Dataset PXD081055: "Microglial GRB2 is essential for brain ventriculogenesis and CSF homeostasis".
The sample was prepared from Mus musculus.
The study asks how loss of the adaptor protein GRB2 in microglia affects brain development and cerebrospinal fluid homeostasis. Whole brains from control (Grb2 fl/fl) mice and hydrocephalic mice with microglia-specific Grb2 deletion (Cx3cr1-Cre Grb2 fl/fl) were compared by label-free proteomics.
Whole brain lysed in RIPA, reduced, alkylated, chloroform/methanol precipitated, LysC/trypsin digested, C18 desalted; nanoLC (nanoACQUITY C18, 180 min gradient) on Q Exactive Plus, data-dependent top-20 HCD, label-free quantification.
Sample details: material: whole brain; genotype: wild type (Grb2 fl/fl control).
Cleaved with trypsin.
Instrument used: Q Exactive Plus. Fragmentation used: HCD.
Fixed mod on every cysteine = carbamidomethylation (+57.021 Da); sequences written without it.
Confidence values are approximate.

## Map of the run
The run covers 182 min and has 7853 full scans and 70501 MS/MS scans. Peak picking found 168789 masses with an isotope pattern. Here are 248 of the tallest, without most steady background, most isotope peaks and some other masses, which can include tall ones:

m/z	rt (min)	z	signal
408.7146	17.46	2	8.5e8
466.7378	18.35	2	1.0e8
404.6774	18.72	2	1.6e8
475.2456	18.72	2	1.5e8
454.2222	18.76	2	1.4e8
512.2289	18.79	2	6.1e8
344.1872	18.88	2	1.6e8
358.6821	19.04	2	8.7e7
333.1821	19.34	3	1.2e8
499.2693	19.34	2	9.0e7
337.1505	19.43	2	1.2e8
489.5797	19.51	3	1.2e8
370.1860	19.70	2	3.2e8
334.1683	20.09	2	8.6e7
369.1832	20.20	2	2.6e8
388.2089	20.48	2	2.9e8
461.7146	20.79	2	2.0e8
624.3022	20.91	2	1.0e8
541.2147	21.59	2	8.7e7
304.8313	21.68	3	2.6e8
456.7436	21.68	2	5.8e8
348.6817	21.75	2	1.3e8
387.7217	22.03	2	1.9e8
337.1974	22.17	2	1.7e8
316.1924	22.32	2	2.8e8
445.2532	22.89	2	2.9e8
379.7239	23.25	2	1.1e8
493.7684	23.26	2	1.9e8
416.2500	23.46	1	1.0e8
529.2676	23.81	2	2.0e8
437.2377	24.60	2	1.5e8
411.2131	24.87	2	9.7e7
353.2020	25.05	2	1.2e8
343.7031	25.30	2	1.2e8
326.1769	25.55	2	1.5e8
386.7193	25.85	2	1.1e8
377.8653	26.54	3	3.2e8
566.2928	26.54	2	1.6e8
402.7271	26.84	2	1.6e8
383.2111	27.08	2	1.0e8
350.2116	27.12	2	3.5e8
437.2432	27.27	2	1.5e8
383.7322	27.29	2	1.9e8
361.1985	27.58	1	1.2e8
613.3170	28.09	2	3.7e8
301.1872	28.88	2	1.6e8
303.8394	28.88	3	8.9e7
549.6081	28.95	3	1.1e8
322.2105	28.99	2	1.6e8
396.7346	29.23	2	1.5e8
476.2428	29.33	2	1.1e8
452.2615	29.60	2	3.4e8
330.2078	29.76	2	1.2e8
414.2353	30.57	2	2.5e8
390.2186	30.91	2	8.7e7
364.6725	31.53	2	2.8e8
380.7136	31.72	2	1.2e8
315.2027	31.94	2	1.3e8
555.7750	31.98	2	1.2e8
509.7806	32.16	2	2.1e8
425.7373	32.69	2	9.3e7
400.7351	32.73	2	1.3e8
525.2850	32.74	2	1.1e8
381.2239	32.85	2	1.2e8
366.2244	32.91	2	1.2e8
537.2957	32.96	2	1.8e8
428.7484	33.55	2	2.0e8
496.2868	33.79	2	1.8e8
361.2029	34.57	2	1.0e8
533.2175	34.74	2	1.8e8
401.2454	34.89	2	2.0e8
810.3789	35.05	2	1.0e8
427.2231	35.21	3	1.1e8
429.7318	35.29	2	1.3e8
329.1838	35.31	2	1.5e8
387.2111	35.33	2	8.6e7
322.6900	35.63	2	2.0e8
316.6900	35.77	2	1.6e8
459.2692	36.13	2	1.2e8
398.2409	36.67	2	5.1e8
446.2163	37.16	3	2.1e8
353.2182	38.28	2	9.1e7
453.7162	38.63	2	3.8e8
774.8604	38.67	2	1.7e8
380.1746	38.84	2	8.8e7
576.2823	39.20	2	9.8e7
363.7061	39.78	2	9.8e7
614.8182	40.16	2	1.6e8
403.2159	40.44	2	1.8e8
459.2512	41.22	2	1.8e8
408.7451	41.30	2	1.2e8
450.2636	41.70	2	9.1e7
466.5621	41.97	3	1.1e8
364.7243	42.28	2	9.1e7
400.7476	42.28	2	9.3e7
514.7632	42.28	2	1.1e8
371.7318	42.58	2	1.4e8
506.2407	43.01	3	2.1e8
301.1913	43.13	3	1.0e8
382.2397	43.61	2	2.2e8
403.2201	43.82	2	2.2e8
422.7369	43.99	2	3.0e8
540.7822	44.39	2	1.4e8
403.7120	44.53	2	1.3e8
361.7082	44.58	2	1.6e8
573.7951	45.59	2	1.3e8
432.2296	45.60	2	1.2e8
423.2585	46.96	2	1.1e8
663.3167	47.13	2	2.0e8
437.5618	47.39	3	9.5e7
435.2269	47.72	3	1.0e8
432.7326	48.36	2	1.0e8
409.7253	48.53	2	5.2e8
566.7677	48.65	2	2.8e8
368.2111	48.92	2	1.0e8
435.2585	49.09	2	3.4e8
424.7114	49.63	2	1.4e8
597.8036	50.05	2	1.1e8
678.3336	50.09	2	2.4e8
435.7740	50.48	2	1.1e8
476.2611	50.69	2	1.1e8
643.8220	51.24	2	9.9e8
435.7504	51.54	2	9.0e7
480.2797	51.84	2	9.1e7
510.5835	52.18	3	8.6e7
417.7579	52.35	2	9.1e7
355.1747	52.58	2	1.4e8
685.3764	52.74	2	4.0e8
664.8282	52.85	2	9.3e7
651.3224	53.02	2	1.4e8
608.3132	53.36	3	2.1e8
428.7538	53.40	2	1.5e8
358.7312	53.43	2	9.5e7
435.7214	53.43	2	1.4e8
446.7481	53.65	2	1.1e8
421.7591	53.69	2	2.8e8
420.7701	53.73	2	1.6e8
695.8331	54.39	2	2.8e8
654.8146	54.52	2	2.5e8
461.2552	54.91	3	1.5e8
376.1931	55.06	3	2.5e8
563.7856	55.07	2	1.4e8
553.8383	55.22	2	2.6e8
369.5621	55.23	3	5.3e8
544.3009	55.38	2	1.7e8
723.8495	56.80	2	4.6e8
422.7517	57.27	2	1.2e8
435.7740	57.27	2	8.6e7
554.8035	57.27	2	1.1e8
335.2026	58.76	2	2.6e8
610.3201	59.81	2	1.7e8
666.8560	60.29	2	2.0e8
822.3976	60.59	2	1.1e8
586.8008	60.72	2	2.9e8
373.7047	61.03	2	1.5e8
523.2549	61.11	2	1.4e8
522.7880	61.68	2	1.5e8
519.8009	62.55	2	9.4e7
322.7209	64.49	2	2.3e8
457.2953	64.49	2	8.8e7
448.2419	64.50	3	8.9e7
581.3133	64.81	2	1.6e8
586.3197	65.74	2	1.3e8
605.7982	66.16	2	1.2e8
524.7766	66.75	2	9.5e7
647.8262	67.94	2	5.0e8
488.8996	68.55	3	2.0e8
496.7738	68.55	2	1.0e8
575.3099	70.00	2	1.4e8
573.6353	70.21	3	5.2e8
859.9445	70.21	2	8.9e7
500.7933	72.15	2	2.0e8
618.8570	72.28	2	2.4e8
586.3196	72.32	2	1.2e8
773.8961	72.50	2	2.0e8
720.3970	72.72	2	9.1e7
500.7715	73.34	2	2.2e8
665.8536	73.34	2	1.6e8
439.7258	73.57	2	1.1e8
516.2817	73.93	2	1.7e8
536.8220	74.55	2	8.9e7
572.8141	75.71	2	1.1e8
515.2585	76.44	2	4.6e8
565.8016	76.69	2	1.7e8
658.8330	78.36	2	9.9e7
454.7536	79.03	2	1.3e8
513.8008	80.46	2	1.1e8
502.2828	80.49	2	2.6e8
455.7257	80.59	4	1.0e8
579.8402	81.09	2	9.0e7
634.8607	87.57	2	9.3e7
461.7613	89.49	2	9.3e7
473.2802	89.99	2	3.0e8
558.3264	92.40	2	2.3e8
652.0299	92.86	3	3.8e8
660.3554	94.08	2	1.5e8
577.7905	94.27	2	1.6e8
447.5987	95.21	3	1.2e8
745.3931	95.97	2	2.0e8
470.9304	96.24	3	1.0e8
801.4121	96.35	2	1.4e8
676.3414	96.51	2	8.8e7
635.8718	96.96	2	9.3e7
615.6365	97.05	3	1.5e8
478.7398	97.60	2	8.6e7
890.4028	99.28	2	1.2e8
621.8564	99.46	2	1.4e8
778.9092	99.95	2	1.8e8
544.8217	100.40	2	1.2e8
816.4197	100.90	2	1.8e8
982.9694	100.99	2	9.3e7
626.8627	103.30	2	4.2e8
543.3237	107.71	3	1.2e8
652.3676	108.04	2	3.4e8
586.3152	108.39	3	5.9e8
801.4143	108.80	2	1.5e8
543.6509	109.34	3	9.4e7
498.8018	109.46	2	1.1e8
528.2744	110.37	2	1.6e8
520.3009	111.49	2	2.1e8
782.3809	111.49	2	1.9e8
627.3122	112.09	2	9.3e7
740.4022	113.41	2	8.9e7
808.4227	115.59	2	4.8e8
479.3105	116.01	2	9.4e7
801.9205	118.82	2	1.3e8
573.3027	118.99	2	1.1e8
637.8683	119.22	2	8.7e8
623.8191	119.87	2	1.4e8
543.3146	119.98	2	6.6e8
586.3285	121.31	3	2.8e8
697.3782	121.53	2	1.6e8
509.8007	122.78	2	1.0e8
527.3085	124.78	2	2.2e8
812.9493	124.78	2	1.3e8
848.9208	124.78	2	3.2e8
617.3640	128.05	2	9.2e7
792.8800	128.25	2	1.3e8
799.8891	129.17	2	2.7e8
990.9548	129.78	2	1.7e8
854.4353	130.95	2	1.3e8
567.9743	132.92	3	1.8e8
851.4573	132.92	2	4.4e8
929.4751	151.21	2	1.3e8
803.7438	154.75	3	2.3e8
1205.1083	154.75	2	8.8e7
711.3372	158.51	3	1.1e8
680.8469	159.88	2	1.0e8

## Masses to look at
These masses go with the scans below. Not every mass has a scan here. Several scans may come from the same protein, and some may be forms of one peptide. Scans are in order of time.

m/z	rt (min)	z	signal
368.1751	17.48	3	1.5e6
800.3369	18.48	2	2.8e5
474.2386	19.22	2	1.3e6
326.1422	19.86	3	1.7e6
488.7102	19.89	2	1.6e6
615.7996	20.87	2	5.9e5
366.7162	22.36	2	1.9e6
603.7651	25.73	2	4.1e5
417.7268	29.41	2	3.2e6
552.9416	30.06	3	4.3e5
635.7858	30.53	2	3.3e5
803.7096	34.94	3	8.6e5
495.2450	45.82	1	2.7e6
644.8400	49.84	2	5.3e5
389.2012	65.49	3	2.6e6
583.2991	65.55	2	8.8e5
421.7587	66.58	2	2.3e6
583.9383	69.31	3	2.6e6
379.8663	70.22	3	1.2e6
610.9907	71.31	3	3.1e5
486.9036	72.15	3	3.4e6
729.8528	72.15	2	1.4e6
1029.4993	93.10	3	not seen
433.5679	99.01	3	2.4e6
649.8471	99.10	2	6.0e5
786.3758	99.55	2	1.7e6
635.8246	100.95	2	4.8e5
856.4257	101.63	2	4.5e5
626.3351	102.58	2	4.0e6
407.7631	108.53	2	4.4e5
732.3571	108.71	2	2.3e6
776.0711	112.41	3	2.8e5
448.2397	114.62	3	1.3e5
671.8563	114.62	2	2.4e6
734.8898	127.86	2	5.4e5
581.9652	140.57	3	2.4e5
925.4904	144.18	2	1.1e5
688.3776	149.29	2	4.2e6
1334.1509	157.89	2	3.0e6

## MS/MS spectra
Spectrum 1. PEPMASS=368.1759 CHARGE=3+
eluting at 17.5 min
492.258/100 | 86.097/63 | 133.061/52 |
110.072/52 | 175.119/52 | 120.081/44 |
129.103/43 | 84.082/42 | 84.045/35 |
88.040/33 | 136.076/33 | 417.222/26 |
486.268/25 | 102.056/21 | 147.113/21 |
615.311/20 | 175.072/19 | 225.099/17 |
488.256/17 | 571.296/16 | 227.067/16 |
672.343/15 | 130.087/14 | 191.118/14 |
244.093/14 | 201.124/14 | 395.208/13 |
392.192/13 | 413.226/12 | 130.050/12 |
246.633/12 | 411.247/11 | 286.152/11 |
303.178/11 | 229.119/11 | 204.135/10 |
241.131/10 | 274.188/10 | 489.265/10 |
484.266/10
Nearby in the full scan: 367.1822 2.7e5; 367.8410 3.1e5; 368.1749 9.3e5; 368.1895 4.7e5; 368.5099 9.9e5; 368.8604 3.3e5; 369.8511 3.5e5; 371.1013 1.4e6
Peptide matches:
* DSVETSATHR - 99%
Matched peaks:
| m/z | ion |
|---|---|
| 175.119 | y1 |
| 413.226 | y3 |
| 484.266 | y4 |
| 571.296 | y5 |
| 286.152 | y5 2+ |
| 672.343 | y6 |
| 392.192 | y7-H2O 2+ |
| 88.040 | a1 |
| 175.072 | a2 |
| 84.045 | immonium E-H2O |
| 102.056 | immonium E |
| 110.072 | immonium H |

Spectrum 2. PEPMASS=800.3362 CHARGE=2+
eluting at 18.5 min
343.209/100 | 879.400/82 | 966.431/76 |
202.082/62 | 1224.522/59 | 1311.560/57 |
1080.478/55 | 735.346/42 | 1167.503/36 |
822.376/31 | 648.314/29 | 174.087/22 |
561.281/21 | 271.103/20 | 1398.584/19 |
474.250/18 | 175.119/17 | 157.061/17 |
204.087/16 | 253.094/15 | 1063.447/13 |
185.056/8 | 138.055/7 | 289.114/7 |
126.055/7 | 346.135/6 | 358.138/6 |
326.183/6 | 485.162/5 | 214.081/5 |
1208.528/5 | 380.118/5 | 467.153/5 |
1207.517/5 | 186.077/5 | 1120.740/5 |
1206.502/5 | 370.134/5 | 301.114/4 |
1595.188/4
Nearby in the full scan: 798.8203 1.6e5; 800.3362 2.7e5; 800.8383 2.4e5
Peptide matches:
* NSSSGSNSGSSSSMPAR - 99%
Matched peaks:
| m/z | ion |
|---|---|
| 175.119 | y1 |
| 343.209 | y3 |
| 474.250 | y4 |
| 561.281 | y5 |
| 648.314 | y6 |
| 735.346 | y7 |
| 822.376 | y8 |
| 879.400 | y9 |
| 966.431 | y10 |
| 1080.478 | y11 |
| 1167.503 | y12 |
| 1224.522 | y13 |
| 1311.560 | y14 |
| 1398.584 | y15 |
| 202.082 | b2 |
| 289.114 | b3 |
| 326.183 | y3-NH3 |
| 1063.447 | y11-NH3 |
| 185.056 | b2-NH3 |
| 271.103 | b3-H2O |
| 358.138 | b4-H2O |
| 174.087 | a2 |
| 346.135 | internal SGSN |

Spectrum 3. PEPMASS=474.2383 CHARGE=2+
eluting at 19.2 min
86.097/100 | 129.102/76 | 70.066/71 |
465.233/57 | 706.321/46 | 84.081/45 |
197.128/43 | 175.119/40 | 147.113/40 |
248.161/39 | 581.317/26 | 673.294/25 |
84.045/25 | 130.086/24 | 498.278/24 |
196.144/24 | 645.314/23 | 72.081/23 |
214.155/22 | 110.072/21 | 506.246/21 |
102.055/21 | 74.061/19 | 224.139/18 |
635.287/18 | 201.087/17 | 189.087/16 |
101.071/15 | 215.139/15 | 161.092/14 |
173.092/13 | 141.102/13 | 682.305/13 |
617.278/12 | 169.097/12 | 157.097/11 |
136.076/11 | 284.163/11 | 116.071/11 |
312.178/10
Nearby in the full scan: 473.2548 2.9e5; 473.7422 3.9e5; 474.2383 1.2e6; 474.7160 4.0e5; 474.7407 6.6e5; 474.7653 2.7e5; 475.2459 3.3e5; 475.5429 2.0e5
Peptide matches:
* QLAEEETK - 99%
Matched peaks:
| m/z | ion |
|---|---|
| 147.113 | y1 |
| 248.161 | y2 |
| 506.246 | y4 |
| 635.287 | y5 |
| 706.321 | y6 |
| 129.102 | y1-H2O |
| 130.086 | y1-NH3 |
| 617.278 | y5-H2O |
| 224.139 | b2-H2O |
| 682.305 | b6-H2O |
| 101.071 | a1 |
| 214.155 | a2 |
| 465.233 | precursor-H2O 2+ |
| 74.061 | immonium T |
| 84.045 | immonium E-H2O |
| 84.081 | immonium K-NH3 |
| 86.097 | immonium L/I |
| 102.055 | immonium E |

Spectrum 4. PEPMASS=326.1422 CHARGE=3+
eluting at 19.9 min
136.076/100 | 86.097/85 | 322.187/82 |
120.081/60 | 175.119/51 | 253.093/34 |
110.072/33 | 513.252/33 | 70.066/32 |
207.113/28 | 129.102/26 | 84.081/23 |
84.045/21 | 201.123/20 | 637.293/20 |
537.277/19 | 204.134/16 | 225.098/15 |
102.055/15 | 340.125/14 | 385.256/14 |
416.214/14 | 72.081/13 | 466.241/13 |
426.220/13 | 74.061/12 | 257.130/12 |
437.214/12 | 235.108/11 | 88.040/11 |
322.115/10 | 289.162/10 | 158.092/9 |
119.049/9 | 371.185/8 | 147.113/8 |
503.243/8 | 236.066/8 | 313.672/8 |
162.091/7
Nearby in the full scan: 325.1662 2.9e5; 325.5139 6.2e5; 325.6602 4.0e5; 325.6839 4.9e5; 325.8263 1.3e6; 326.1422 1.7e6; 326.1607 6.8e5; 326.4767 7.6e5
Peptide matches:
* SDHAEDFR - 98%
Matched peaks:
| m/z | ion |
|---|---|
| 175.119 | y1 |
| 322.187 | y2 |
| 437.214 | y3 |
| 637.293 | y5 |
| 340.125 | b3 |
| 158.092 | y1-NH3 |
| 322.115 | b3-H2O |
| 84.045 | immonium E-H2O |
| 88.040 | immonium D |
| 102.055 | immonium E |
| 110.072 | immonium H |
| 120.081 | immonium F |

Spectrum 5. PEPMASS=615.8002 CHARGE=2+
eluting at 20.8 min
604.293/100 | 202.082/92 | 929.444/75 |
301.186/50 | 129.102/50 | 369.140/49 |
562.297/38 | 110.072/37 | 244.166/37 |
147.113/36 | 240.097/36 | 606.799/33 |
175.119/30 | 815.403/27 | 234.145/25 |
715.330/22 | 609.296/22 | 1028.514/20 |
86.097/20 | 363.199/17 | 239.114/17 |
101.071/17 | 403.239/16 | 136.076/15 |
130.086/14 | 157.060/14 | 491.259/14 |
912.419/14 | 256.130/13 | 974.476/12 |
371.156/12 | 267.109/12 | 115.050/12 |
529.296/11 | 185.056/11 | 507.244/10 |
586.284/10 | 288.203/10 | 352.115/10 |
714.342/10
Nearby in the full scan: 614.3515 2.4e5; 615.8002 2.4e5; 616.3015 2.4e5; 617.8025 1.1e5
Peptide matches:
* QQELQPSGESK - 99%
Matched peaks:
| m/z | ion |
|---|---|
| 147.113 | y1 |
| 234.145 | y2 |
| 507.244 | y5 |
| 604.293 | y6 |
| 974.476 | y9 |
| 129.102 | y1-H2O |
| 130.086 | y1-NH3 |
| 586.284 | y6-H2O |
| 714.342 | y7-H2O |
| 715.330 | y7-NH3 |
| 239.114 | b2-H2O |
| 240.097 | b2-NH3 |
| 369.140 | b3-NH3 |
| 609.296 | b5-H2O |
| 101.071 | a1 |
| 606.799 | precursor-H2O 2+ |
| 371.156 | internal PSGE |
| 86.097 | immonium L/I |

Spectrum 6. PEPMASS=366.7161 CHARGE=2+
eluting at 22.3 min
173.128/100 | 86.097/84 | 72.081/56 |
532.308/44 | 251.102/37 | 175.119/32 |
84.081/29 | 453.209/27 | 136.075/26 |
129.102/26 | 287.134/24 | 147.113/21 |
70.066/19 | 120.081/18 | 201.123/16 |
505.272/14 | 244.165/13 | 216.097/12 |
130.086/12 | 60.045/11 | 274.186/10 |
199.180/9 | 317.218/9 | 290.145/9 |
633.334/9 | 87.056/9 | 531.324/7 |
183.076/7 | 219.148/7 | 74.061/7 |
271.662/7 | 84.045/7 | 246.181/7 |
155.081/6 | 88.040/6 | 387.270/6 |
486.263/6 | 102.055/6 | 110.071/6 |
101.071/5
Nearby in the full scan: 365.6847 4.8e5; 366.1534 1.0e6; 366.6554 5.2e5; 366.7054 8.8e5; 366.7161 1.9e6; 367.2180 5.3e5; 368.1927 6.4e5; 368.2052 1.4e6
Peptide matches:
* SIGQSLK - 65%
* something else - 35%
Matched peaks:
| m/z | ion |
|---|---|
| 147.113 | y1 |
| 532.308 | y5 |
| 201.123 | b2 |
| 129.102 | y1-H2O |
| 130.086 | y1-NH3 |
| 60.045 | a1 |
| 173.128 | a2 |
| 84.045 | immonium Q-NH3 |
| 84.081 | immonium K-NH3 |
| 86.097 | immonium L/I |
| 101.071 | immonium Q |

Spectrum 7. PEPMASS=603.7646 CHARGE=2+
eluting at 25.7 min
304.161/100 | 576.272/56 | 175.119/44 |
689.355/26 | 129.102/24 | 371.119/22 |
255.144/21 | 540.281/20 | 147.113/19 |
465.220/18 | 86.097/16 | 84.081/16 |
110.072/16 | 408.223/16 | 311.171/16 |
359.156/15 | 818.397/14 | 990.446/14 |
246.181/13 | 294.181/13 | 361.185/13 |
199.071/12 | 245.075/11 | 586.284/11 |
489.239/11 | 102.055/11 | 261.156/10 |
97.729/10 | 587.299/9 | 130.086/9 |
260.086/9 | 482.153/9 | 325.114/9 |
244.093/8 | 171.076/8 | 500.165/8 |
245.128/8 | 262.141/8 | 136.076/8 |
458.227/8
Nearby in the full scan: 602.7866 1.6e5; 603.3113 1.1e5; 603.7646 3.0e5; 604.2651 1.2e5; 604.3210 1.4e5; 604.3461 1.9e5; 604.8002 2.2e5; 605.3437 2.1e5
Peptide matches:
* ESGDELSQADR - 99%
Matched peaks:
| m/z | ion |
|---|---|
| 175.119 | y1 |
| 361.185 | y3 |
| 489.239 | y4 |
| 576.272 | y5 |
| 689.355 | y6 |
| 818.397 | y7 |
| 990.446 | y9 |
| 199.071 | b2-H2O |
| 371.119 | b4-H2O |
| 500.165 | b5-H2O |
| 102.055 | a1 |
| 260.086 | internal SGD |
| 86.097 | immonium L/I |

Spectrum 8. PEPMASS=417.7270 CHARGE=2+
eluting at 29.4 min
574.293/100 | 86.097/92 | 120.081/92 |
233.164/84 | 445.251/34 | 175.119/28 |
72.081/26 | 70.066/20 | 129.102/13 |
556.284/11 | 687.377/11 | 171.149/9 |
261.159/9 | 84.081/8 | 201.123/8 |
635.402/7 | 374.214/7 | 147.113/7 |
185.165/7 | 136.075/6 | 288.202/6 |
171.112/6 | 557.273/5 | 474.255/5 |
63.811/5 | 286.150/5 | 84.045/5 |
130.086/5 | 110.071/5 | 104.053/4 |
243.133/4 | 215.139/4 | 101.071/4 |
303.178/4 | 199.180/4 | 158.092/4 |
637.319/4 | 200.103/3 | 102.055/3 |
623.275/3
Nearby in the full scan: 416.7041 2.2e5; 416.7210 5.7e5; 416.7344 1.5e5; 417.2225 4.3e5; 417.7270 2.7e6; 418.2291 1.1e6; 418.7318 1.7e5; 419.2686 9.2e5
Peptide matches:
* FIEAAQR - 99%
Matched peaks:
| m/z | ion |
|---|---|
| 175.119 | y1 |
| 303.178 | y2 |
| 374.214 | y3 |
| 445.251 | y4 |
| 574.293 | y5 |
| 687.377 | y6 |
| 261.159 | b2 |
| 158.092 | y1-NH3 |
| 286.150 | y2-NH3 |
| 556.284 | y5-H2O |
| 233.164 | a2 |
| 200.103 | internal AQ |
| 215.139 | internal IE-CO |
| 243.133 | internal IE |
| 84.045 | immonium E-H2O |
| 86.097 | immonium L/I |
| 101.071 | immonium Q |
| 102.055 | immonium E |
| 120.081 | immonium F |

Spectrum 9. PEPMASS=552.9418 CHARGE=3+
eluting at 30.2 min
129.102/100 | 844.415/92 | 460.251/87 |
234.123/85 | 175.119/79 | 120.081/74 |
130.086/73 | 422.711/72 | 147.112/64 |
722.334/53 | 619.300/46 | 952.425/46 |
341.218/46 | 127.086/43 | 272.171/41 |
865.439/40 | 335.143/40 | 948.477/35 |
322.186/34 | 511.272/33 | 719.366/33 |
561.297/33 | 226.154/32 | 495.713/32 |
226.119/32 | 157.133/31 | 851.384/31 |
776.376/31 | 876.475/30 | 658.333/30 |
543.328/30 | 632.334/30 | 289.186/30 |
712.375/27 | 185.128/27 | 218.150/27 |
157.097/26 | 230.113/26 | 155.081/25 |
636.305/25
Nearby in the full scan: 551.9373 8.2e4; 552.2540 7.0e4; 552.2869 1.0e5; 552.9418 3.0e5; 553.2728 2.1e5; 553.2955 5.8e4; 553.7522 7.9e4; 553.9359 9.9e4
Peptide matches:
* LAVCHQASASATPTSR - 90%
Matched peaks:
| m/z | ion |
|---|---|
| 175.119 | y1 |
| 460.251 | y4 |
| 561.297 | y5 |
| 632.334 | y6 |
| 719.366 | y7 |
| 948.477 | y10 |
| 185.128 | b2 |
| 157.133 | a2 |

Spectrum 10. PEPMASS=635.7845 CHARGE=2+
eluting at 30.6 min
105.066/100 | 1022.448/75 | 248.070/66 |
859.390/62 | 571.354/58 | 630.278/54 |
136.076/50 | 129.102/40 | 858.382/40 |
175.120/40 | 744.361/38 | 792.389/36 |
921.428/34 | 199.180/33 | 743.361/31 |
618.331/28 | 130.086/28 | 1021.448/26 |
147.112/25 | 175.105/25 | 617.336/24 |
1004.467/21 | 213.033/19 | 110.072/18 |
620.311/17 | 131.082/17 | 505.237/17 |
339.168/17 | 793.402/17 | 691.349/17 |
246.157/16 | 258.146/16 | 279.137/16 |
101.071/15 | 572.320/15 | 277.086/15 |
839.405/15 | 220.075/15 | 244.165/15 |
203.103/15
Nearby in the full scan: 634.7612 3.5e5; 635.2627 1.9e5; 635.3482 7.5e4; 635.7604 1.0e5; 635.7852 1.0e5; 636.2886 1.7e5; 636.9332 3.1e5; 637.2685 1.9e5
Peptide matches:
* TTM[+15.9949]ETACALEK - 99%
Matched peaks:
| m/z | ion |
|---|---|
| 147.112 | y1 |
| 620.311 | y5 |
| 691.349 | y6 |
| 792.389 | y7 |
| 921.428 | y8 |
| 203.103 | b2 |
| 129.102 | y1-H2O |
| 130.086 | y1-NH3 |
| 258.146 | y2-H2O |
| 1004.467 | y9-CH4SO |
| 175.105 | a2 |

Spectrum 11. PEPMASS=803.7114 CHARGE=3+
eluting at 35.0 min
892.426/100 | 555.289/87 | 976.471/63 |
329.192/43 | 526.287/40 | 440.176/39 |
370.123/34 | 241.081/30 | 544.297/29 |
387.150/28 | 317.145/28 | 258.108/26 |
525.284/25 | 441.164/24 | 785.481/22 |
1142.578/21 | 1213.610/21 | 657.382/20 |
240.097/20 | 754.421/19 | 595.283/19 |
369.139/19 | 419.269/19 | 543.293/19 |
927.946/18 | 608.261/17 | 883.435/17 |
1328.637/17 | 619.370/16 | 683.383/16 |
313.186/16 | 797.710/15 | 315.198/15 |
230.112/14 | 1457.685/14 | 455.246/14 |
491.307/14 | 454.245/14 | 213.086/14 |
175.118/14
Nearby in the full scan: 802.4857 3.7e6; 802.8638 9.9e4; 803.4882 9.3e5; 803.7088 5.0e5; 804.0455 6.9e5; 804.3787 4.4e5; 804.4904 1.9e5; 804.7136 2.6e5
Peptide matches:
* QEEAPAPTQEDAGTTEAKPEPGR - 99%
Matched peaks:
| m/z | ion |
|---|---|
| 175.118 | y1 |
| 329.192 | y3 |
| 555.289 | y5 |
| 683.383 | y6 |
| 754.421 | y7 |
| 1142.578 | y11 |
| 1213.610 | y12 |
| 1328.637 | y13 |
| 1457.685 | y14 |
| 892.426 | y17 2+ |
| 927.946 | y18 2+ |
| 976.471 | y19 2+ |
| 258.108 | b2 |
| 387.150 | b3 |
| 240.097 | b2-H2O |
| 241.081 | b2-NH3 |
| 369.139 | b3-H2O |
| 370.123 | b3-NH3 |
| 440.176 | b4-H2O |
| 441.164 | b4-NH3 |
| 608.261 | b6-H2O |
| 230.112 | a2 |
| 797.710 | precursor-H2O 3+ |

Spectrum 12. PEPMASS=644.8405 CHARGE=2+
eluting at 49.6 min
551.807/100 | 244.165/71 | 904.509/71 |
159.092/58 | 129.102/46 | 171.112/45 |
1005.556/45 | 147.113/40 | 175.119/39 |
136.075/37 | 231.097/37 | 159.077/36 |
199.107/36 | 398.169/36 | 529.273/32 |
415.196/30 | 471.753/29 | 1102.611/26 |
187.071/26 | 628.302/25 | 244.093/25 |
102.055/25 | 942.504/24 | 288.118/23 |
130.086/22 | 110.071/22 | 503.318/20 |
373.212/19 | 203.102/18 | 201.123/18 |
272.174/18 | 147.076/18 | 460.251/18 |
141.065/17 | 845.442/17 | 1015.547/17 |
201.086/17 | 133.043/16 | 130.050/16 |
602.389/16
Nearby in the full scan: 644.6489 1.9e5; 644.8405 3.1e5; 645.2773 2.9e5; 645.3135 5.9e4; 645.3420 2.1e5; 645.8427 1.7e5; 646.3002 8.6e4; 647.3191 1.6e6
Peptide matches:
* GEPTSNTVTAAIK - 99%
Matched peaks:
| m/z | ion |
|---|---|
| 147.113 | y1 |
| 503.318 | y5 |
| 602.389 | y6 |
| 904.509 | y9 |
| 1005.556 | y10 |
| 1102.611 | y11 |
| 551.807 | y11 2+ |
| 187.071 | b2 |
| 129.102 | y1-H2O |
| 130.086 | y1-NH3 |
| 159.077 | a2 |
| 102.055 | immonium E |

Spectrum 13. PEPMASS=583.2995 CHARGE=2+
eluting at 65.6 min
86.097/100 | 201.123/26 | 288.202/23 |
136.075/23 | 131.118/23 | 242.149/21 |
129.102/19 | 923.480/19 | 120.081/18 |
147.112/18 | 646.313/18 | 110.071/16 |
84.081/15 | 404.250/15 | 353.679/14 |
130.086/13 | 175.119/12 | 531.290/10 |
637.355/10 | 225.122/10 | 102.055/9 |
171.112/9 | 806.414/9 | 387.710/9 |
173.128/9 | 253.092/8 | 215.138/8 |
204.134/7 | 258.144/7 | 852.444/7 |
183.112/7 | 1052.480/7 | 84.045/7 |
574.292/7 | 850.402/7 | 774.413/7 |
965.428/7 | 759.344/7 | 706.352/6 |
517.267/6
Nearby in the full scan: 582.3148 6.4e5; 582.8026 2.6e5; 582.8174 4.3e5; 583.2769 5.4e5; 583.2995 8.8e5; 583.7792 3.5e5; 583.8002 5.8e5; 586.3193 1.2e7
Peptide matches:
* EVYHFTLEK - 90%
Matched peaks:
| m/z | ion |
|---|---|
| 147.112 | y1 |
| 637.355 | y5 |
| 774.413 | y6 |
| 387.710 | y6 2+ |
| 129.102 | y1-H2O |
| 130.086 | y1-NH3 |
| 258.144 | y2-H2O |
| 759.344 | b6-H2O |
| 102.055 | a1 |
| 201.123 | a2 |
| 574.292 | precursor-H2O 2+ |
| 215.138 | internal TL |
| 84.045 | immonium E-H2O |
| 84.081 | immonium K-NH3 |
| 86.097 | immonium L/I |
| 110.071 | immonium H |
| 120.081 | immonium F |
| 136.075 | immonium Y |

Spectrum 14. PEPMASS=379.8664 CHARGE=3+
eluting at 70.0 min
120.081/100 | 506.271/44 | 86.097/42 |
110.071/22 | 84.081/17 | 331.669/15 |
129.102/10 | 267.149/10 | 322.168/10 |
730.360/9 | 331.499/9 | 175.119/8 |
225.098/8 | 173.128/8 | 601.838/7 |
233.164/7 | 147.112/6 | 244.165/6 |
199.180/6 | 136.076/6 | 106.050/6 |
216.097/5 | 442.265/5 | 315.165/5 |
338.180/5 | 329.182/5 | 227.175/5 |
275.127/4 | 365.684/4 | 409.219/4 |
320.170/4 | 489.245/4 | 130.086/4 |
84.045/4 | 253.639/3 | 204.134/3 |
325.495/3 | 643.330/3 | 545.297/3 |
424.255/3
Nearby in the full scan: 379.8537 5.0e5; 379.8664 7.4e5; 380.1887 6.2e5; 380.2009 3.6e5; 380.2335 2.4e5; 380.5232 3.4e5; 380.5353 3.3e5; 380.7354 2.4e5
Peptide matches:
* FFLSHPAYR - 99%
Matched peaks:
| m/z | ion |
|---|---|
| 175.119 | y1 |
| 338.180 | y2 |
| 409.219 | y3 |
| 506.271 | y4 |
| 253.639 | y4 2+ |
| 643.330 | y5 |
| 322.168 | y5 2+ |
| 730.360 | y6 |
| 365.684 | y6 2+ |
| 320.170 | y2-H2O |
| 489.245 | y4-NH3 |
| 267.149 | a2 |
| 225.098 | internal SH |
| 86.097 | immonium L/I |
| 110.071 | immonium H |
| 120.081 | immonium F |
| 136.076 | immonium Y |

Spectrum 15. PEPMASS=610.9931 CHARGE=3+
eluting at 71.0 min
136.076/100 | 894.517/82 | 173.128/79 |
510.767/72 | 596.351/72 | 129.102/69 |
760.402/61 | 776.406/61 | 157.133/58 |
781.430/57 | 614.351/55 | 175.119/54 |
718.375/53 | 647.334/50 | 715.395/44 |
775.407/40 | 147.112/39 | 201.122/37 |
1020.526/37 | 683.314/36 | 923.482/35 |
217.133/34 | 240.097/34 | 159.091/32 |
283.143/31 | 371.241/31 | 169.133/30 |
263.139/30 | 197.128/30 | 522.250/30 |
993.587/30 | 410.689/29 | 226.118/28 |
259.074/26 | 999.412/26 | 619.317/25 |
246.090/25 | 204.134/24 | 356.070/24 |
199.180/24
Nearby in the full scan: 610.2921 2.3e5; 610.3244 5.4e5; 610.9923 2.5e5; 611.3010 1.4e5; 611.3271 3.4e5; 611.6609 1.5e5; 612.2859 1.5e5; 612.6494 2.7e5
Peptide matches:
* QEAFPQHVLGQPQPVR - 90%
Matched peaks:
| m/z | ion |
|---|---|
| 175.119 | y1 |
| 371.241 | y3 |
| 596.351 | y5 |
| 781.430 | y7 |
| 894.517 | y8 |
| 993.587 | y9 |
| 240.097 | b2-H2O |
| 683.314 | b6-H2O |
| 410.689 | b7-H2O 2+ |
| 283.143 | internal GQP |

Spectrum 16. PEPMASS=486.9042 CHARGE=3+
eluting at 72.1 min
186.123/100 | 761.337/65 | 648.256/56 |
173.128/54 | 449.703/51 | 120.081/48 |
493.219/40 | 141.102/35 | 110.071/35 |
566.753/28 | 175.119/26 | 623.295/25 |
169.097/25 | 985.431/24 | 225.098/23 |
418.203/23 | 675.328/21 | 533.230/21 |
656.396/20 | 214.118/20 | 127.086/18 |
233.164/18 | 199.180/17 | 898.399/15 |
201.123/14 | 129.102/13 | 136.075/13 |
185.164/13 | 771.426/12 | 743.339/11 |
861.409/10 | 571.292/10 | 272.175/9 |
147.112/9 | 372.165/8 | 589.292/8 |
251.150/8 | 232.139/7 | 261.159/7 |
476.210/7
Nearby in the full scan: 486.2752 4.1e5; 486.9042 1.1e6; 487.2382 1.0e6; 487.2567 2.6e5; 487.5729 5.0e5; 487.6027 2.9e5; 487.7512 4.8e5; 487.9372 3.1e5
Peptide matches:
* NVLFSHLDDNER - 99%
Matched peaks:
| m/z | ion |
|---|---|
| 175.119 | y1 |
| 418.203 | y3 |
| 533.230 | y4 |
| 648.256 | y5 |
| 761.337 | y6 |
| 898.399 | y7 |
| 449.703 | y7 2+ |
| 985.431 | y8 |
| 493.219 | y8 2+ |
| 566.753 | y9 2+ |
| 623.295 | y10 2+ |
| 214.118 | b2 |
| 372.165 | y6-H2O 2+ |
| 186.123 | a2 |
| 225.098 | internal SH |
| 233.164 | internal LF-CO |
| 251.150 | internal HL |
| 261.159 | internal LF |
| 110.071 | immonium H |
| 120.081 | immonium F |

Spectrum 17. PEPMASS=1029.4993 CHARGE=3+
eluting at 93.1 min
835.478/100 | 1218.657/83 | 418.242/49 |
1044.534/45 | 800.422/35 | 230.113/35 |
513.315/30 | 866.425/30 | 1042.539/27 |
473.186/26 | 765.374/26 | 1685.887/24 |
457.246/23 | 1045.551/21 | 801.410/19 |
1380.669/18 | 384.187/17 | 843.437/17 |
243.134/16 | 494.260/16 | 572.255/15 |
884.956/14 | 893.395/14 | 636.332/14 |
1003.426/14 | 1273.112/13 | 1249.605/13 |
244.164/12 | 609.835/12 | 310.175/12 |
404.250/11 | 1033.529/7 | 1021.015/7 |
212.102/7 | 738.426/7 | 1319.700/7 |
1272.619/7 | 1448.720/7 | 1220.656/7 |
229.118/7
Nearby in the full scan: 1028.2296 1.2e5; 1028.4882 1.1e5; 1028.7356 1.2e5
Peptide matches:
* SVVESDQEEPPGLEAAETPSAQPPQPLQR - 60%
* something else - 40%
Matched peaks:
| m/z | ion |
|---|---|
| 513.315 | y4 |
| 738.426 | y6 |
| 835.478 | y7 |
| 418.242 | y7 2+ |
| 1218.657 | y11 |
| 609.835 | y11 2+ |
| 1319.700 | y12 |
| 1042.539 | y20 2+ |
| 1003.426 | b9 |
| 1033.529 | y20-H2O 2+ |
| 384.187 | internal PSAQ |
| 494.260 | internal PPGLE |

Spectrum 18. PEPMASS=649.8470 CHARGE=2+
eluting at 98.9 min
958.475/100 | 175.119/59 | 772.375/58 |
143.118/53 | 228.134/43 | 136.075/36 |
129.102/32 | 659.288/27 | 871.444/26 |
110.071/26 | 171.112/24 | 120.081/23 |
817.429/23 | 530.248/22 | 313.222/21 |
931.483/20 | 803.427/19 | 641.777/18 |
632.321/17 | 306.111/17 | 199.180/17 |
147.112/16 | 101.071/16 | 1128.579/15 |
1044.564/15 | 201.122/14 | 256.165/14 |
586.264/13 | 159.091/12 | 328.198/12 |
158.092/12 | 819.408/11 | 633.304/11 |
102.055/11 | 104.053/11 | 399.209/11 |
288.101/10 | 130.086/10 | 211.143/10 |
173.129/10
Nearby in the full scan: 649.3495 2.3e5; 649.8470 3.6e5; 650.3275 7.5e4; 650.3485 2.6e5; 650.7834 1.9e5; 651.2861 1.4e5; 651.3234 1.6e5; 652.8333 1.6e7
Peptide matches:
* GLGISVLEMSHR - 99%
Matched peaks:
| m/z | ion |
|---|---|
| 175.119 | y1 |
| 399.209 | y3 |
| 530.248 | y4 |
| 659.288 | y5 |
| 772.375 | y6 |
| 871.444 | y7 |
| 958.475 | y8 |
| 1128.579 | y10 |
| 171.112 | b2 |
| 228.134 | b3 |
| 158.092 | y1-NH3 |
| 143.118 | a2 |
| 173.129 | internal IS-CO |
| 201.122 | internal IS |
| 102.055 | immonium E |
| 104.053 | immonium M |
| 110.071 | immonium H |
Likely also present: AAILQTEVDALR (2+, m/z 650.37): b3 256.165, y7 803.427, y8 931.483, y9 1044.564

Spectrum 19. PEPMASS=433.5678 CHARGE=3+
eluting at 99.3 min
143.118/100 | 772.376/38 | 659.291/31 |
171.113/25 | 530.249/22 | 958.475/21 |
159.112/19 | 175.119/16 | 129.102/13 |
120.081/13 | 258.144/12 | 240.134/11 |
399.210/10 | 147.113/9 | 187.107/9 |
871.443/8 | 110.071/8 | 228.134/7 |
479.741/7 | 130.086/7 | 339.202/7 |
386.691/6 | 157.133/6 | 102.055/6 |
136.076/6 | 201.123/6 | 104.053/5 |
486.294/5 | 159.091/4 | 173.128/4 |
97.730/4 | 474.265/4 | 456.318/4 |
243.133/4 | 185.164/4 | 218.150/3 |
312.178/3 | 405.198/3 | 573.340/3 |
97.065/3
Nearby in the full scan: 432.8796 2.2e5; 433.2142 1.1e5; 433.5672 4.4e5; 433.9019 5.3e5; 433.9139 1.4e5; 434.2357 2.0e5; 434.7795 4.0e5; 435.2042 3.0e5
Same neutral mass as scan 18, at another charge and at about the same time. The peaks in common include that scan's b3, y1, y3, y4, y5, y6, y7 and y8.
Peptide matches:
* GLGISVLEMSHR - 99%
Matched peaks:
| m/z | ion |
|---|---|
| 175.119 | y1 |
| 312.178 | y2 |
| 399.210 | y3 |
| 530.249 | y4 |
| 659.291 | y5 |
| 772.376 | y6 |
| 386.691 | y6 2+ |
| 871.443 | y7 |
| 958.475 | y8 |
| 479.741 | y8 2+ |
| 171.113 | b2 |
| 228.134 | b3 |
| 143.118 | a2 |
| 159.112 | internal SV-CO |
| 173.128 | internal IS-CO |
| 187.107 | internal SV |
| 201.123 | internal IS |
| 240.134 | internal GIS-H2O |
| 243.133 | internal LE |
| 258.144 | internal GIS |
| 102.055 | immonium E |
| 104.053 | immonium M |
| 110.071 | immonium H |

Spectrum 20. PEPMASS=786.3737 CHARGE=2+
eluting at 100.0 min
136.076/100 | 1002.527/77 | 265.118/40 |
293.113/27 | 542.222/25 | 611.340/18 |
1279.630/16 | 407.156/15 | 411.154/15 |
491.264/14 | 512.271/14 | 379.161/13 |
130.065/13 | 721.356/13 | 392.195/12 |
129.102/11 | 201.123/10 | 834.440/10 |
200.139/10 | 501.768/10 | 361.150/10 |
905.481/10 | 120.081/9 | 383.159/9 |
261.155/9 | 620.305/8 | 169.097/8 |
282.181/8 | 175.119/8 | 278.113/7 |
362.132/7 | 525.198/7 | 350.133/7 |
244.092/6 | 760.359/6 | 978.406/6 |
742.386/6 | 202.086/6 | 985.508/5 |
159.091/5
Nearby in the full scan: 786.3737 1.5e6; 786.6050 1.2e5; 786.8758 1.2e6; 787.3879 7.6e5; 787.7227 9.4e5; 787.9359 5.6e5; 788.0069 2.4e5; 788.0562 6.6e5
Peptide matches:
* YEGGYPALTEVMNK - 99%
Matched peaks:
| m/z | ion |
|---|---|
| 261.155 | y2 |
| 392.195 | y3 |
| 491.264 | y4 |
| 620.305 | y5 |
| 721.356 | y6 |
| 834.440 | y7 |
| 905.481 | y8 |
| 1002.527 | y9 |
| 501.768 | y9 2+ |
| 1279.630 | y12 |
| 293.113 | b2 |
| 350.133 | b3 |
| 407.156 | b4 |
| 129.102 | y1-H2O |
| 985.508 | y9-NH3 |
| 265.118 | a2 |
| 379.161 | a4 |
| 169.097 | internal PA |
| 244.092 | internal EGG |
| 278.113 | internal GGY |
| 282.181 | internal PAL |
| 512.271 | internal PALTE |
| 611.340 | internal PALTEV |
| 136.076 | immonium Y |

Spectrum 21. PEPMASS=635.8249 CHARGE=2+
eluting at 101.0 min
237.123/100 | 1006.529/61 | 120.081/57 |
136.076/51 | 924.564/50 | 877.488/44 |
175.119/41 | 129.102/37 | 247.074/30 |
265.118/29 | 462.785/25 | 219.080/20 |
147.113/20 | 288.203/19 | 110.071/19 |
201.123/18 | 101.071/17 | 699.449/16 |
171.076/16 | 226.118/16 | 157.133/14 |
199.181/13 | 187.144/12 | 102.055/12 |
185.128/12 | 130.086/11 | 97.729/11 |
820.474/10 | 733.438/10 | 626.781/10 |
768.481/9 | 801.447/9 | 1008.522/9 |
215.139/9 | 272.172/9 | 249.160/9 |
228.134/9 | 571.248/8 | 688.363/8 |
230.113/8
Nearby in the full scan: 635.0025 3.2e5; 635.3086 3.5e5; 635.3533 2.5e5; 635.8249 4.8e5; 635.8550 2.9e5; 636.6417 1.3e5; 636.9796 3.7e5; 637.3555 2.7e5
Peptide matches:
* TYEGSFNALLR - 99%
Matched peaks:
| m/z | ion |
|---|---|
| 175.119 | y1 |
| 288.203 | y2 |
| 733.438 | y6 |
| 820.474 | y7 |
| 877.488 | y8 |
| 1006.529 | y9 |
| 265.118 | b2 |
| 237.123 | a2 |
| 157.133 | internal AL-CO |
| 185.128 | internal AL |
| 102.055 | immonium E |
| 120.081 | immonium F |
| 136.076 | immonium Y |

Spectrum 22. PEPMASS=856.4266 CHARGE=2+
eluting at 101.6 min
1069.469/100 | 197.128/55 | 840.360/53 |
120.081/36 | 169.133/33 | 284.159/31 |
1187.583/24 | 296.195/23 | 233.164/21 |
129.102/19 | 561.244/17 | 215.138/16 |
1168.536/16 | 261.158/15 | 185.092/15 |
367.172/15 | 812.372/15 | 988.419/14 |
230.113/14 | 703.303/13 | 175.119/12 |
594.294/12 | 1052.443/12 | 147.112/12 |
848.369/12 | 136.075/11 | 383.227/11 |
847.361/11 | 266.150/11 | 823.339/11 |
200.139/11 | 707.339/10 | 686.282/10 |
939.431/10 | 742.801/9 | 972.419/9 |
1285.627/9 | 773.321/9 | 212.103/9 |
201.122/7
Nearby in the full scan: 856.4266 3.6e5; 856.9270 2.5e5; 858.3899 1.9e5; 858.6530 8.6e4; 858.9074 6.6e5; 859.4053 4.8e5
Peptide matches:
* NIGVNLLNTPDPECR - 90%
Matched peaks:
| m/z | ion |
|---|---|
| 175.119 | y1 |
| 561.244 | y4 |
| 773.321 | y6 |
| 988.419 | y8 |
| 200.139 | a2 |

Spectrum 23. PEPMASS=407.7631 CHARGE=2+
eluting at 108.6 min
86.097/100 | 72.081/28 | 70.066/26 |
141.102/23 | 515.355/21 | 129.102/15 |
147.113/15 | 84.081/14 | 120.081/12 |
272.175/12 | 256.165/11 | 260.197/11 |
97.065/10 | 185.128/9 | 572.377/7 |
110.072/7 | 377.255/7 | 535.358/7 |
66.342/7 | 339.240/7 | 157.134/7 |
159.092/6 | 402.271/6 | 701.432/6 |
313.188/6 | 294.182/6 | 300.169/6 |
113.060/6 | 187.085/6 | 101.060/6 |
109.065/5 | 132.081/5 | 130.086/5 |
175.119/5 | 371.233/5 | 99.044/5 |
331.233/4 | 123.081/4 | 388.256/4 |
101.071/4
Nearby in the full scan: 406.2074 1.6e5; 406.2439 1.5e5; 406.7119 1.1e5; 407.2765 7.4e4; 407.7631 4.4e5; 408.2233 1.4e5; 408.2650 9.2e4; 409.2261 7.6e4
Peptide matches:
* LWLAALK - 99%
Matched peaks:
| m/z | ion |
|---|---|
| 147.113 | y1 |
| 260.197 | y2 |
| 331.233 | y3 |
| 402.271 | y4 |
| 515.355 | y5 |
| 701.432 | y6 |
| 300.169 | b2 |
| 129.102 | y1-H2O |
| 130.086 | y1-NH3 |
| 272.175 | a2 |
| 157.134 | internal LA-CO |
| 185.128 | internal LA |
| 256.165 | internal LAA |
| 84.081 | immonium K-NH3 |
| 86.097 | immonium L/I |
| 159.092 | immonium W |

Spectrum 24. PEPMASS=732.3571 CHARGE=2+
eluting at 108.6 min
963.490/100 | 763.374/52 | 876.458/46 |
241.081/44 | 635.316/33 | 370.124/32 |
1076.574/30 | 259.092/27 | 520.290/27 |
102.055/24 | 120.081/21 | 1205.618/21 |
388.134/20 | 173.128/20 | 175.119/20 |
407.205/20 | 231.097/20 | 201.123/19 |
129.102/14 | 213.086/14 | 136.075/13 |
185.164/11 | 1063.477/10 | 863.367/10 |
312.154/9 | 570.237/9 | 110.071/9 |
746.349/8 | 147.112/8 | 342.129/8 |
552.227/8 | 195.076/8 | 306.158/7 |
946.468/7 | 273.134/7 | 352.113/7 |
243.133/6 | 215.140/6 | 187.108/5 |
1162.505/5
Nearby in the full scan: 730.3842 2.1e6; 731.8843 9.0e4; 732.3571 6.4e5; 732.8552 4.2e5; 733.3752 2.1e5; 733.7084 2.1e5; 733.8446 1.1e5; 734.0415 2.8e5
Peptide matches:
* EEELSLQDITMR - 99%
Matched peaks:
| m/z | ion |
|---|---|
| 175.119 | y1 |
| 306.158 | y2 |
| 407.205 | y3 |
| 520.290 | y4 |
| 635.316 | y5 |
| 763.374 | y6 |
| 876.458 | y7 |
| 963.490 | y8 |
| 1076.574 | y9 |
| 1205.618 | y10 |
| 259.092 | b2 |
| 388.134 | b3 |
| 746.349 | y6-NH3 |
| 946.468 | y8-NH3 |
| 241.081 | b2-H2O |
| 370.124 | b3-H2O |
| 570.237 | b5-H2O |
| 102.055 | a1 |
| 231.097 | a2 |
| 173.128 | internal LS-CO |
| 201.123 | internal LS |
| 215.140 | internal IT |
| 243.133 | internal EL |

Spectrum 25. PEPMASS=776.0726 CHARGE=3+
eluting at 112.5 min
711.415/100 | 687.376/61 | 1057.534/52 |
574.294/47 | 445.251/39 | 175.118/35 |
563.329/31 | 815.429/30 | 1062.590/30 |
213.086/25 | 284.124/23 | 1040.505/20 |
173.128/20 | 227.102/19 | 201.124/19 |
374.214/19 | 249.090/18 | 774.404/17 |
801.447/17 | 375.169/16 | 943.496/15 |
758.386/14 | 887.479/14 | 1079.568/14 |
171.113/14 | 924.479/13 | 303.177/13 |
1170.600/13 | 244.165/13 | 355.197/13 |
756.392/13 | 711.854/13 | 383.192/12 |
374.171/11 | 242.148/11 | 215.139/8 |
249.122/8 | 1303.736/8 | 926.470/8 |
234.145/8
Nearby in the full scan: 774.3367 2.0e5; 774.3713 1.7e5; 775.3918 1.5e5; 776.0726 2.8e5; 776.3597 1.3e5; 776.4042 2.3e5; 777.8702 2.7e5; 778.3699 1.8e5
Peptide matches:
* LSSGLTSGALPDAVNQQLEAAQR - 99%
Matched peaks:
| m/z | ion |
|---|---|
| 175.118 | y1 |
| 303.177 | y2 |
| 374.214 | y3 |
| 445.251 | y4 |
| 574.294 | y5 |
| 687.376 | y6 |
| 815.429 | y7 |
| 943.496 | y8 |
| 1057.534 | y9 |
| 201.124 | b2 |
| 774.404 | b9 |
| 887.479 | b10 |
| 1170.600 | b13 |
| 926.470 | y8-NH3 |
| 1040.505 | y9-NH3 |
| 711.854 | y13-NH3 2+ |
| 756.392 | b9-H2O |
| 173.128 | a2 |
| 171.113 | internal GL |
| 213.086 | internal PD |
| 215.139 | internal LT |
| 242.148 | internal QL |
| 284.124 | internal PDA |
| 383.192 | internal PDAV |

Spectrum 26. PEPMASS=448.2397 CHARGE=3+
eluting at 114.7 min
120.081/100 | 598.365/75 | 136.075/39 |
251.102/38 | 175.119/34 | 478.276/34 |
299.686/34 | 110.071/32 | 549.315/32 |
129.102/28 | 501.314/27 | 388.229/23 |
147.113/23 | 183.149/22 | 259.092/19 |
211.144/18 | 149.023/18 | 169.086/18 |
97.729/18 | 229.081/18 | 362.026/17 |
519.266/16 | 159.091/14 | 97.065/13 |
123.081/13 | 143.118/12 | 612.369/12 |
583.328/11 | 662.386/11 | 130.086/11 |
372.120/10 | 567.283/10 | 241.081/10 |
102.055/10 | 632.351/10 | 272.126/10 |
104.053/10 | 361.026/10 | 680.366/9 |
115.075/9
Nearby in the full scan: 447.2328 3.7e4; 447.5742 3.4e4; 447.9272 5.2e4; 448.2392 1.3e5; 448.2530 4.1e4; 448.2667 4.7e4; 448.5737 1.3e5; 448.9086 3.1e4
Peptide matches:
* EMEELIPLVNR - 85%
* something else - 15%
Matched peaks:
| m/z | ion |
|---|---|
| 175.119 | y1 |
| 388.229 | y3 |
| 501.314 | y4 |
| 598.365 | y5 |
| 299.686 | y5 2+ |
| 372.120 | b3-H2O |
| 102.055 | a1 |
| 104.053 | immonium M |

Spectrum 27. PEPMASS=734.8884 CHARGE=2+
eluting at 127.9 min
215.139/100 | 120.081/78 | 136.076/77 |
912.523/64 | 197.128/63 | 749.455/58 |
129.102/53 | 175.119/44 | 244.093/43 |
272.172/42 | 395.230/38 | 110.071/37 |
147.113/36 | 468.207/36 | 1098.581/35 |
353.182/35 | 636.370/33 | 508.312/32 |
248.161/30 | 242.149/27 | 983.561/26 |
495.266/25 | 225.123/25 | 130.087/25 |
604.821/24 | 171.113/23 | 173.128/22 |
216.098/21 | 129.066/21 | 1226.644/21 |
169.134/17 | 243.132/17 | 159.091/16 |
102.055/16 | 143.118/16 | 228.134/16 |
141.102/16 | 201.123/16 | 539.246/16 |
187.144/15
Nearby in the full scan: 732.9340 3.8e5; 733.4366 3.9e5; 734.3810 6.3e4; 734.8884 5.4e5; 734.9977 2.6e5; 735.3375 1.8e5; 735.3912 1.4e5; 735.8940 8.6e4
Peptide matches:
* EIQDAYLQLFTK - 99%
Matched peaks:
| m/z | ion |
|---|---|
| 147.113 | y1 |
| 248.161 | y2 |
| 395.230 | y3 |
| 508.312 | y4 |
| 636.370 | y5 |
| 749.455 | y6 |
| 912.523 | y7 |
| 983.561 | y8 |
| 1098.581 | y9 |
| 1226.644 | y10 |
| 243.132 | b2 |
| 129.102 | y1-H2O |
| 130.087 | y1-NH3 |
| 604.821 | y10-H2O 2+ |
| 225.123 | b2-H2O |
| 353.182 | b3-H2O |
| 468.207 | b4-H2O |
| 539.246 | b5-H2O |
| 102.055 | a1 |
| 215.139 | a2 |
| 216.098 | internal QD-CO |
| 242.149 | internal IQ |
| 244.093 | internal QD |
| 120.081 | immonium F |
| 136.076 | immonium Y |

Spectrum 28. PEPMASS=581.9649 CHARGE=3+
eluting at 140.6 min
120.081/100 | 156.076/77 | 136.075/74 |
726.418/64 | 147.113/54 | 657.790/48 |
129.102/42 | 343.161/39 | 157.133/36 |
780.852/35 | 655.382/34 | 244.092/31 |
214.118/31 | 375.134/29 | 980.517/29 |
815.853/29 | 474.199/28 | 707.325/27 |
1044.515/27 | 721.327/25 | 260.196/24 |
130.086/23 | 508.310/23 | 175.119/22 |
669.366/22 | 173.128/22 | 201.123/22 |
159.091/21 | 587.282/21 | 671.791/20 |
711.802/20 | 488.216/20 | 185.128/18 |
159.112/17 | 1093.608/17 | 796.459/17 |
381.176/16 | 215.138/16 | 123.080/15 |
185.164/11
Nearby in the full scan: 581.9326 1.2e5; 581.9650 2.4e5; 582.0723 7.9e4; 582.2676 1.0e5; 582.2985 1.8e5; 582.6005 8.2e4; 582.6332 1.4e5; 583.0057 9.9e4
Peptide matches:
* VNEMIIGGGM[+15.9949]AFTFLK - 99%
Matched peaks:
| m/z | ion |
|---|---|
| 147.113 | y1 |
| 260.196 | y2 |
| 508.310 | y4 |
| 655.382 | y5 |
| 726.418 | y6 |
| 1044.515 | y10 |
| 214.118 | b2 |
| 343.161 | b3 |
| 474.199 | b4 |
| 587.282 | b5 |
| 129.102 | y1-H2O |
| 130.086 | y1-NH3 |
| 980.517 | y10-CH4SO |
| 1093.608 | y11-CH4SO |
| 375.134 | internal NEM |
| 488.216 | internal NEMI |
| 120.081 | immonium F |

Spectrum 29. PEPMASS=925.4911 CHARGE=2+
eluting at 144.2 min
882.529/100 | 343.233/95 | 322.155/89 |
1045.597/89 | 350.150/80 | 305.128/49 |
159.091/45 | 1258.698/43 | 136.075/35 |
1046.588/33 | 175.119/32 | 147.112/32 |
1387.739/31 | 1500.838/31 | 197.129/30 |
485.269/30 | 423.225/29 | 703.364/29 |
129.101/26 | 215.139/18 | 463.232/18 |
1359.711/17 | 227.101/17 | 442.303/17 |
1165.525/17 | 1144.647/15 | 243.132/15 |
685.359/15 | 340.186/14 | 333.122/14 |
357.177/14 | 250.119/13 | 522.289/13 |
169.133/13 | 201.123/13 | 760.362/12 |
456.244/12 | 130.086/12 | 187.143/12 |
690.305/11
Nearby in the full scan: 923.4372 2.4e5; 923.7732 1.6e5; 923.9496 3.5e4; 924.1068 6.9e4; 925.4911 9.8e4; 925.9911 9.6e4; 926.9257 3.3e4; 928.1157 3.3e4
Peptide matches:
* WYLENVYPELTVPVK - 99%
Matched peaks:
| m/z | ion |
|---|---|
| 147.112 | y1 |
| 343.233 | y3 |
| 442.303 | y4 |
| 882.529 | y8 |
| 1045.597 | y9 |
| 1144.647 | y10 |
| 1258.698 | y11 |
| 1387.739 | y12 |
| 1500.838 | y13 |
| 350.150 | b2 |
| 463.232 | b3 |
| 129.101 | y1-H2O |
| 130.086 | y1-NH3 |
| 685.359 | y12-H2O 2+ |
| 322.155 | a2 |
| 169.133 | internal VP-CO |
| 187.143 | internal LT-CO |
| 197.129 | internal VP |
| 201.123 | internal TV |
| 215.139 | internal LT |
| 227.101 | internal PE |
| 243.132 | internal LE |
| 340.186 | internal PEL |
| 357.177 | internal LEN |
| 456.244 | internal LENV |
| 136.075 | immonium Y |
| 159.091 | immonium W |

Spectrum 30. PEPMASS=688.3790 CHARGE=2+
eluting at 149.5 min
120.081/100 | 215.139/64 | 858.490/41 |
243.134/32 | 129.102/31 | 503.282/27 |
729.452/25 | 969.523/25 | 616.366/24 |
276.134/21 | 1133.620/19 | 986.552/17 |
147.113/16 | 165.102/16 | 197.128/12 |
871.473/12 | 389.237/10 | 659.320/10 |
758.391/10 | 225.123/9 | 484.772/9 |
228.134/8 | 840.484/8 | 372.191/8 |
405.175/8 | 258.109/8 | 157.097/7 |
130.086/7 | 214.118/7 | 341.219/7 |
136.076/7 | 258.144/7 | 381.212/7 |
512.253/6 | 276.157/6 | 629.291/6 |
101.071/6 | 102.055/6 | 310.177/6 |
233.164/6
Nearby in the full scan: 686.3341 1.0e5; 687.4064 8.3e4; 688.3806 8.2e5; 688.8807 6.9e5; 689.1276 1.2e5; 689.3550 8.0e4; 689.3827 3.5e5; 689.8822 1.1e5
Peptide matches:
* ELFQELLNLEK - 99%
Matched peaks:
| m/z | ion |
|---|---|
| 147.113 | y1 |
| 276.157 | y2 |
| 389.237 | y3 |
| 503.282 | y4 |
| 616.366 | y5 |
| 729.452 | y6 |
| 858.490 | y7 |
| 986.552 | y8 |
| 1133.620 | y9 |
| 243.134 | b2 |
| 129.102 | y1-H2O |
| 130.086 | y1-NH3 |
| 258.144 | y2-H2O |
| 840.484 | y7-H2O |
| 484.772 | y8-H2O 2+ |
| 225.123 | b2-H2O |
| 372.191 | b3-H2O |
| 629.291 | b5-H2O |
| 102.055 | a1 |
| 215.139 | a2 |
| 228.134 | internal LN |
| 258.109 | internal QE |
| 276.134 | internal FQ |
| 341.219 | internal LLN |
| 405.175 | internal FQE |
| 101.071 | immonium Q |
| 120.081 | immonium F |
Likely also present: GVNSFLVFMAYK (2+, m/z 688.36): b2 157.097, y2 310.177, y3 381.212, y4 512.253, y5 659.320, y6 758.391, y7 871.473

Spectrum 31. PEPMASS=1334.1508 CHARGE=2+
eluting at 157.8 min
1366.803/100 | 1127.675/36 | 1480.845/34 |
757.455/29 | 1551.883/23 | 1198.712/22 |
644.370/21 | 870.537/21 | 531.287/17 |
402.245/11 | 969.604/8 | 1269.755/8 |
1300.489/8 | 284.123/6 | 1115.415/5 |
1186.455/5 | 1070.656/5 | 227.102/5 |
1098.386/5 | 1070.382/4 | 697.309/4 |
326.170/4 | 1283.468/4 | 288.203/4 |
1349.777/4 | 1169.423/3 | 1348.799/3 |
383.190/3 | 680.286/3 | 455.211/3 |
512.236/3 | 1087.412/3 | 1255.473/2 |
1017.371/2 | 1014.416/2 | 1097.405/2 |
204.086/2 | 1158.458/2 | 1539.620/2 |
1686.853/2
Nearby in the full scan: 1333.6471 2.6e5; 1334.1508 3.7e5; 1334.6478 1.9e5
Peptide matches:
* CVGPEVENACANPAAGTVILLENLR - 90%
Matched peaks:
| m/z | ion |
|---|---|
| 288.203 | y2 |
| 402.245 | y3 |
| 531.287 | y4 |
| 644.370 | y5 |
| 757.455 | y6 |
| 870.537 | y7 |
| 969.604 | y8 |
| 1070.656 | y9 |
| 1127.675 | y10 |
| 1198.712 | y11 |
| 1269.755 | y12 |
| 1366.803 | y13 |
| 1480.845 | y14 |
| 1551.883 | y15 |
| 1348.799 | y13-H2O |
| 1349.777 | y13-NH3 |
| 227.102 | internal PE |
| 284.123 | internal GPE |
| 326.170 | internal PEV |
| 383.190 | internal VGPE |
| 455.211 | internal PEVE |

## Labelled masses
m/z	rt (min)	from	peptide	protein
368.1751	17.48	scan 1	DSVETSATHR	Dst
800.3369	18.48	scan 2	NSSSGSNSGSSSSMPAR	Mrtfb
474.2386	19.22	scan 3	QLAEEETK	Huwe1
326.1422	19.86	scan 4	SDHAEDFR	Prdx2
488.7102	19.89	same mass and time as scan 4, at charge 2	SDHAEDFR	Prdx2
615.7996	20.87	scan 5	QQELQPSGESK	Dst
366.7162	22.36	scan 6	SIGQSLK (uncertain)	a variant or close relative of Dst, if the peptide is right
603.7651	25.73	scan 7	ESGDELSQADR	Dst
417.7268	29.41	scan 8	FIEAAQR	Cops4
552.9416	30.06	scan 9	LAVCHQASASATPTSR	Slc25a18
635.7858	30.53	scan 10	TTM[+15.9949]ETACALEK	Fbxo22
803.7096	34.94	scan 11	QEEAPAPTQEDAGTTEAKPEPGR	Wnk2
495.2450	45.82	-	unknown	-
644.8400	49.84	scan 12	GEPTSNTVTAAIK	Vps13a
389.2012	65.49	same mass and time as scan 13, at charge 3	EVYHFTLEK	Cops4
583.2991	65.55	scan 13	EVYHFTLEK	Cops4
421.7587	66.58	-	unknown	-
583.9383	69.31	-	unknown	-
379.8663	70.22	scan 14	FFLSHPAYR	Dnm3 (or a close relative)
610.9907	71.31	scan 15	QEAFPQHVLGQPQPVR	Mrtfb
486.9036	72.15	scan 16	NVLFSHLDDNER	Prkar1b (or a close relative)
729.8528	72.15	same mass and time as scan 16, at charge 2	NVLFSHLDDNER	Prkar1b (or a close relative)
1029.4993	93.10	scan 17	SVVESDQEEPPGLEAAETPSAQPPQPLQR (uncertain)	Wnk2, if the peptide is right
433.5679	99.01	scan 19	GLGISVLEMSHR	Psat1
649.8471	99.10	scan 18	GLGISVLEMSHR	Psat1
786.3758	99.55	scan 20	YEGGYPALTEVMNK	Nipsnap2
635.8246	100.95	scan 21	TYEGSFNALLR	Heatr5b
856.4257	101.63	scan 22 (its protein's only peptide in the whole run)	NIGVNLLNTPDPECR	Kank4 (rests on one peptide)
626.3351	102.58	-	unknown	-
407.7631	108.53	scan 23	LWLAALK	Heatr5b (or a close relative)
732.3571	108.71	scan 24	EEELSLQDITMR	Wasf1
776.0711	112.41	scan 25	LSSGLTSGALPDAVNQQLEAAQR	Dst
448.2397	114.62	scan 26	EMEELIPLVNR	Dnm3
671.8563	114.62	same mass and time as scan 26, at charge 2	EMEELIPLVNR	Dnm3
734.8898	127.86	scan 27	EIQDAYLQLFTK	Prex1
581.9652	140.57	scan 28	VNEMIIGGGM[+15.9949]AFTFLK	Pgk1
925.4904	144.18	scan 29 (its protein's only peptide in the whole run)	WYLENVYPELTVPVK	Galnt16 (rests on one peptide)
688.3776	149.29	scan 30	ELFQELLNLEK	Diras2
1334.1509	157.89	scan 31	CVGPEVENACANPAAGTVILLENLR	Pgk1

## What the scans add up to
- Scans 1, 5, 7 and 25: 4 peptides of Dystonin (Dst, Q91ZU6). These scans cover residues 1534-1544, 3639-3649, 3934-3943 and 4690-4712 of its 7393 residues. Scan 6 may belong here too.
- Scans 2 and 15: 2 peptides of Myocardin-related transcription factor B (Mrtfb, P59759). These scans cover residues 358-374 and 767-782 of its 1080 residues.
- Scans 8 and 13: 2 peptides of COP9 signalosome complex subunit 4 (Cops4, O88544). These scans cover residues 83-91 and 201-207 of its 406 residues.
- Scans 14 and 26: 2 peptides of Dynamin-3 (Dnm3, Q8BZ98). These scans cover residues 5-15 and 258-266 of its 863 residues. 1 of the peptides could also come from a close relative.
- Scans 21 and 23: 2 peptides of HEAT repeat-containing protein 5B (Heatr5b, Q8C547). These scans cover residues 684-694 and 1483-1489 of its 2070 residues. 1 of the peptides could also come from a close relative.
- Scans 28 and 31: 2 peptides of Phosphoglycerate kinase 1 (Pgk1, P09411). These scans cover residues 99-123 and 231-246 of its 417 residues.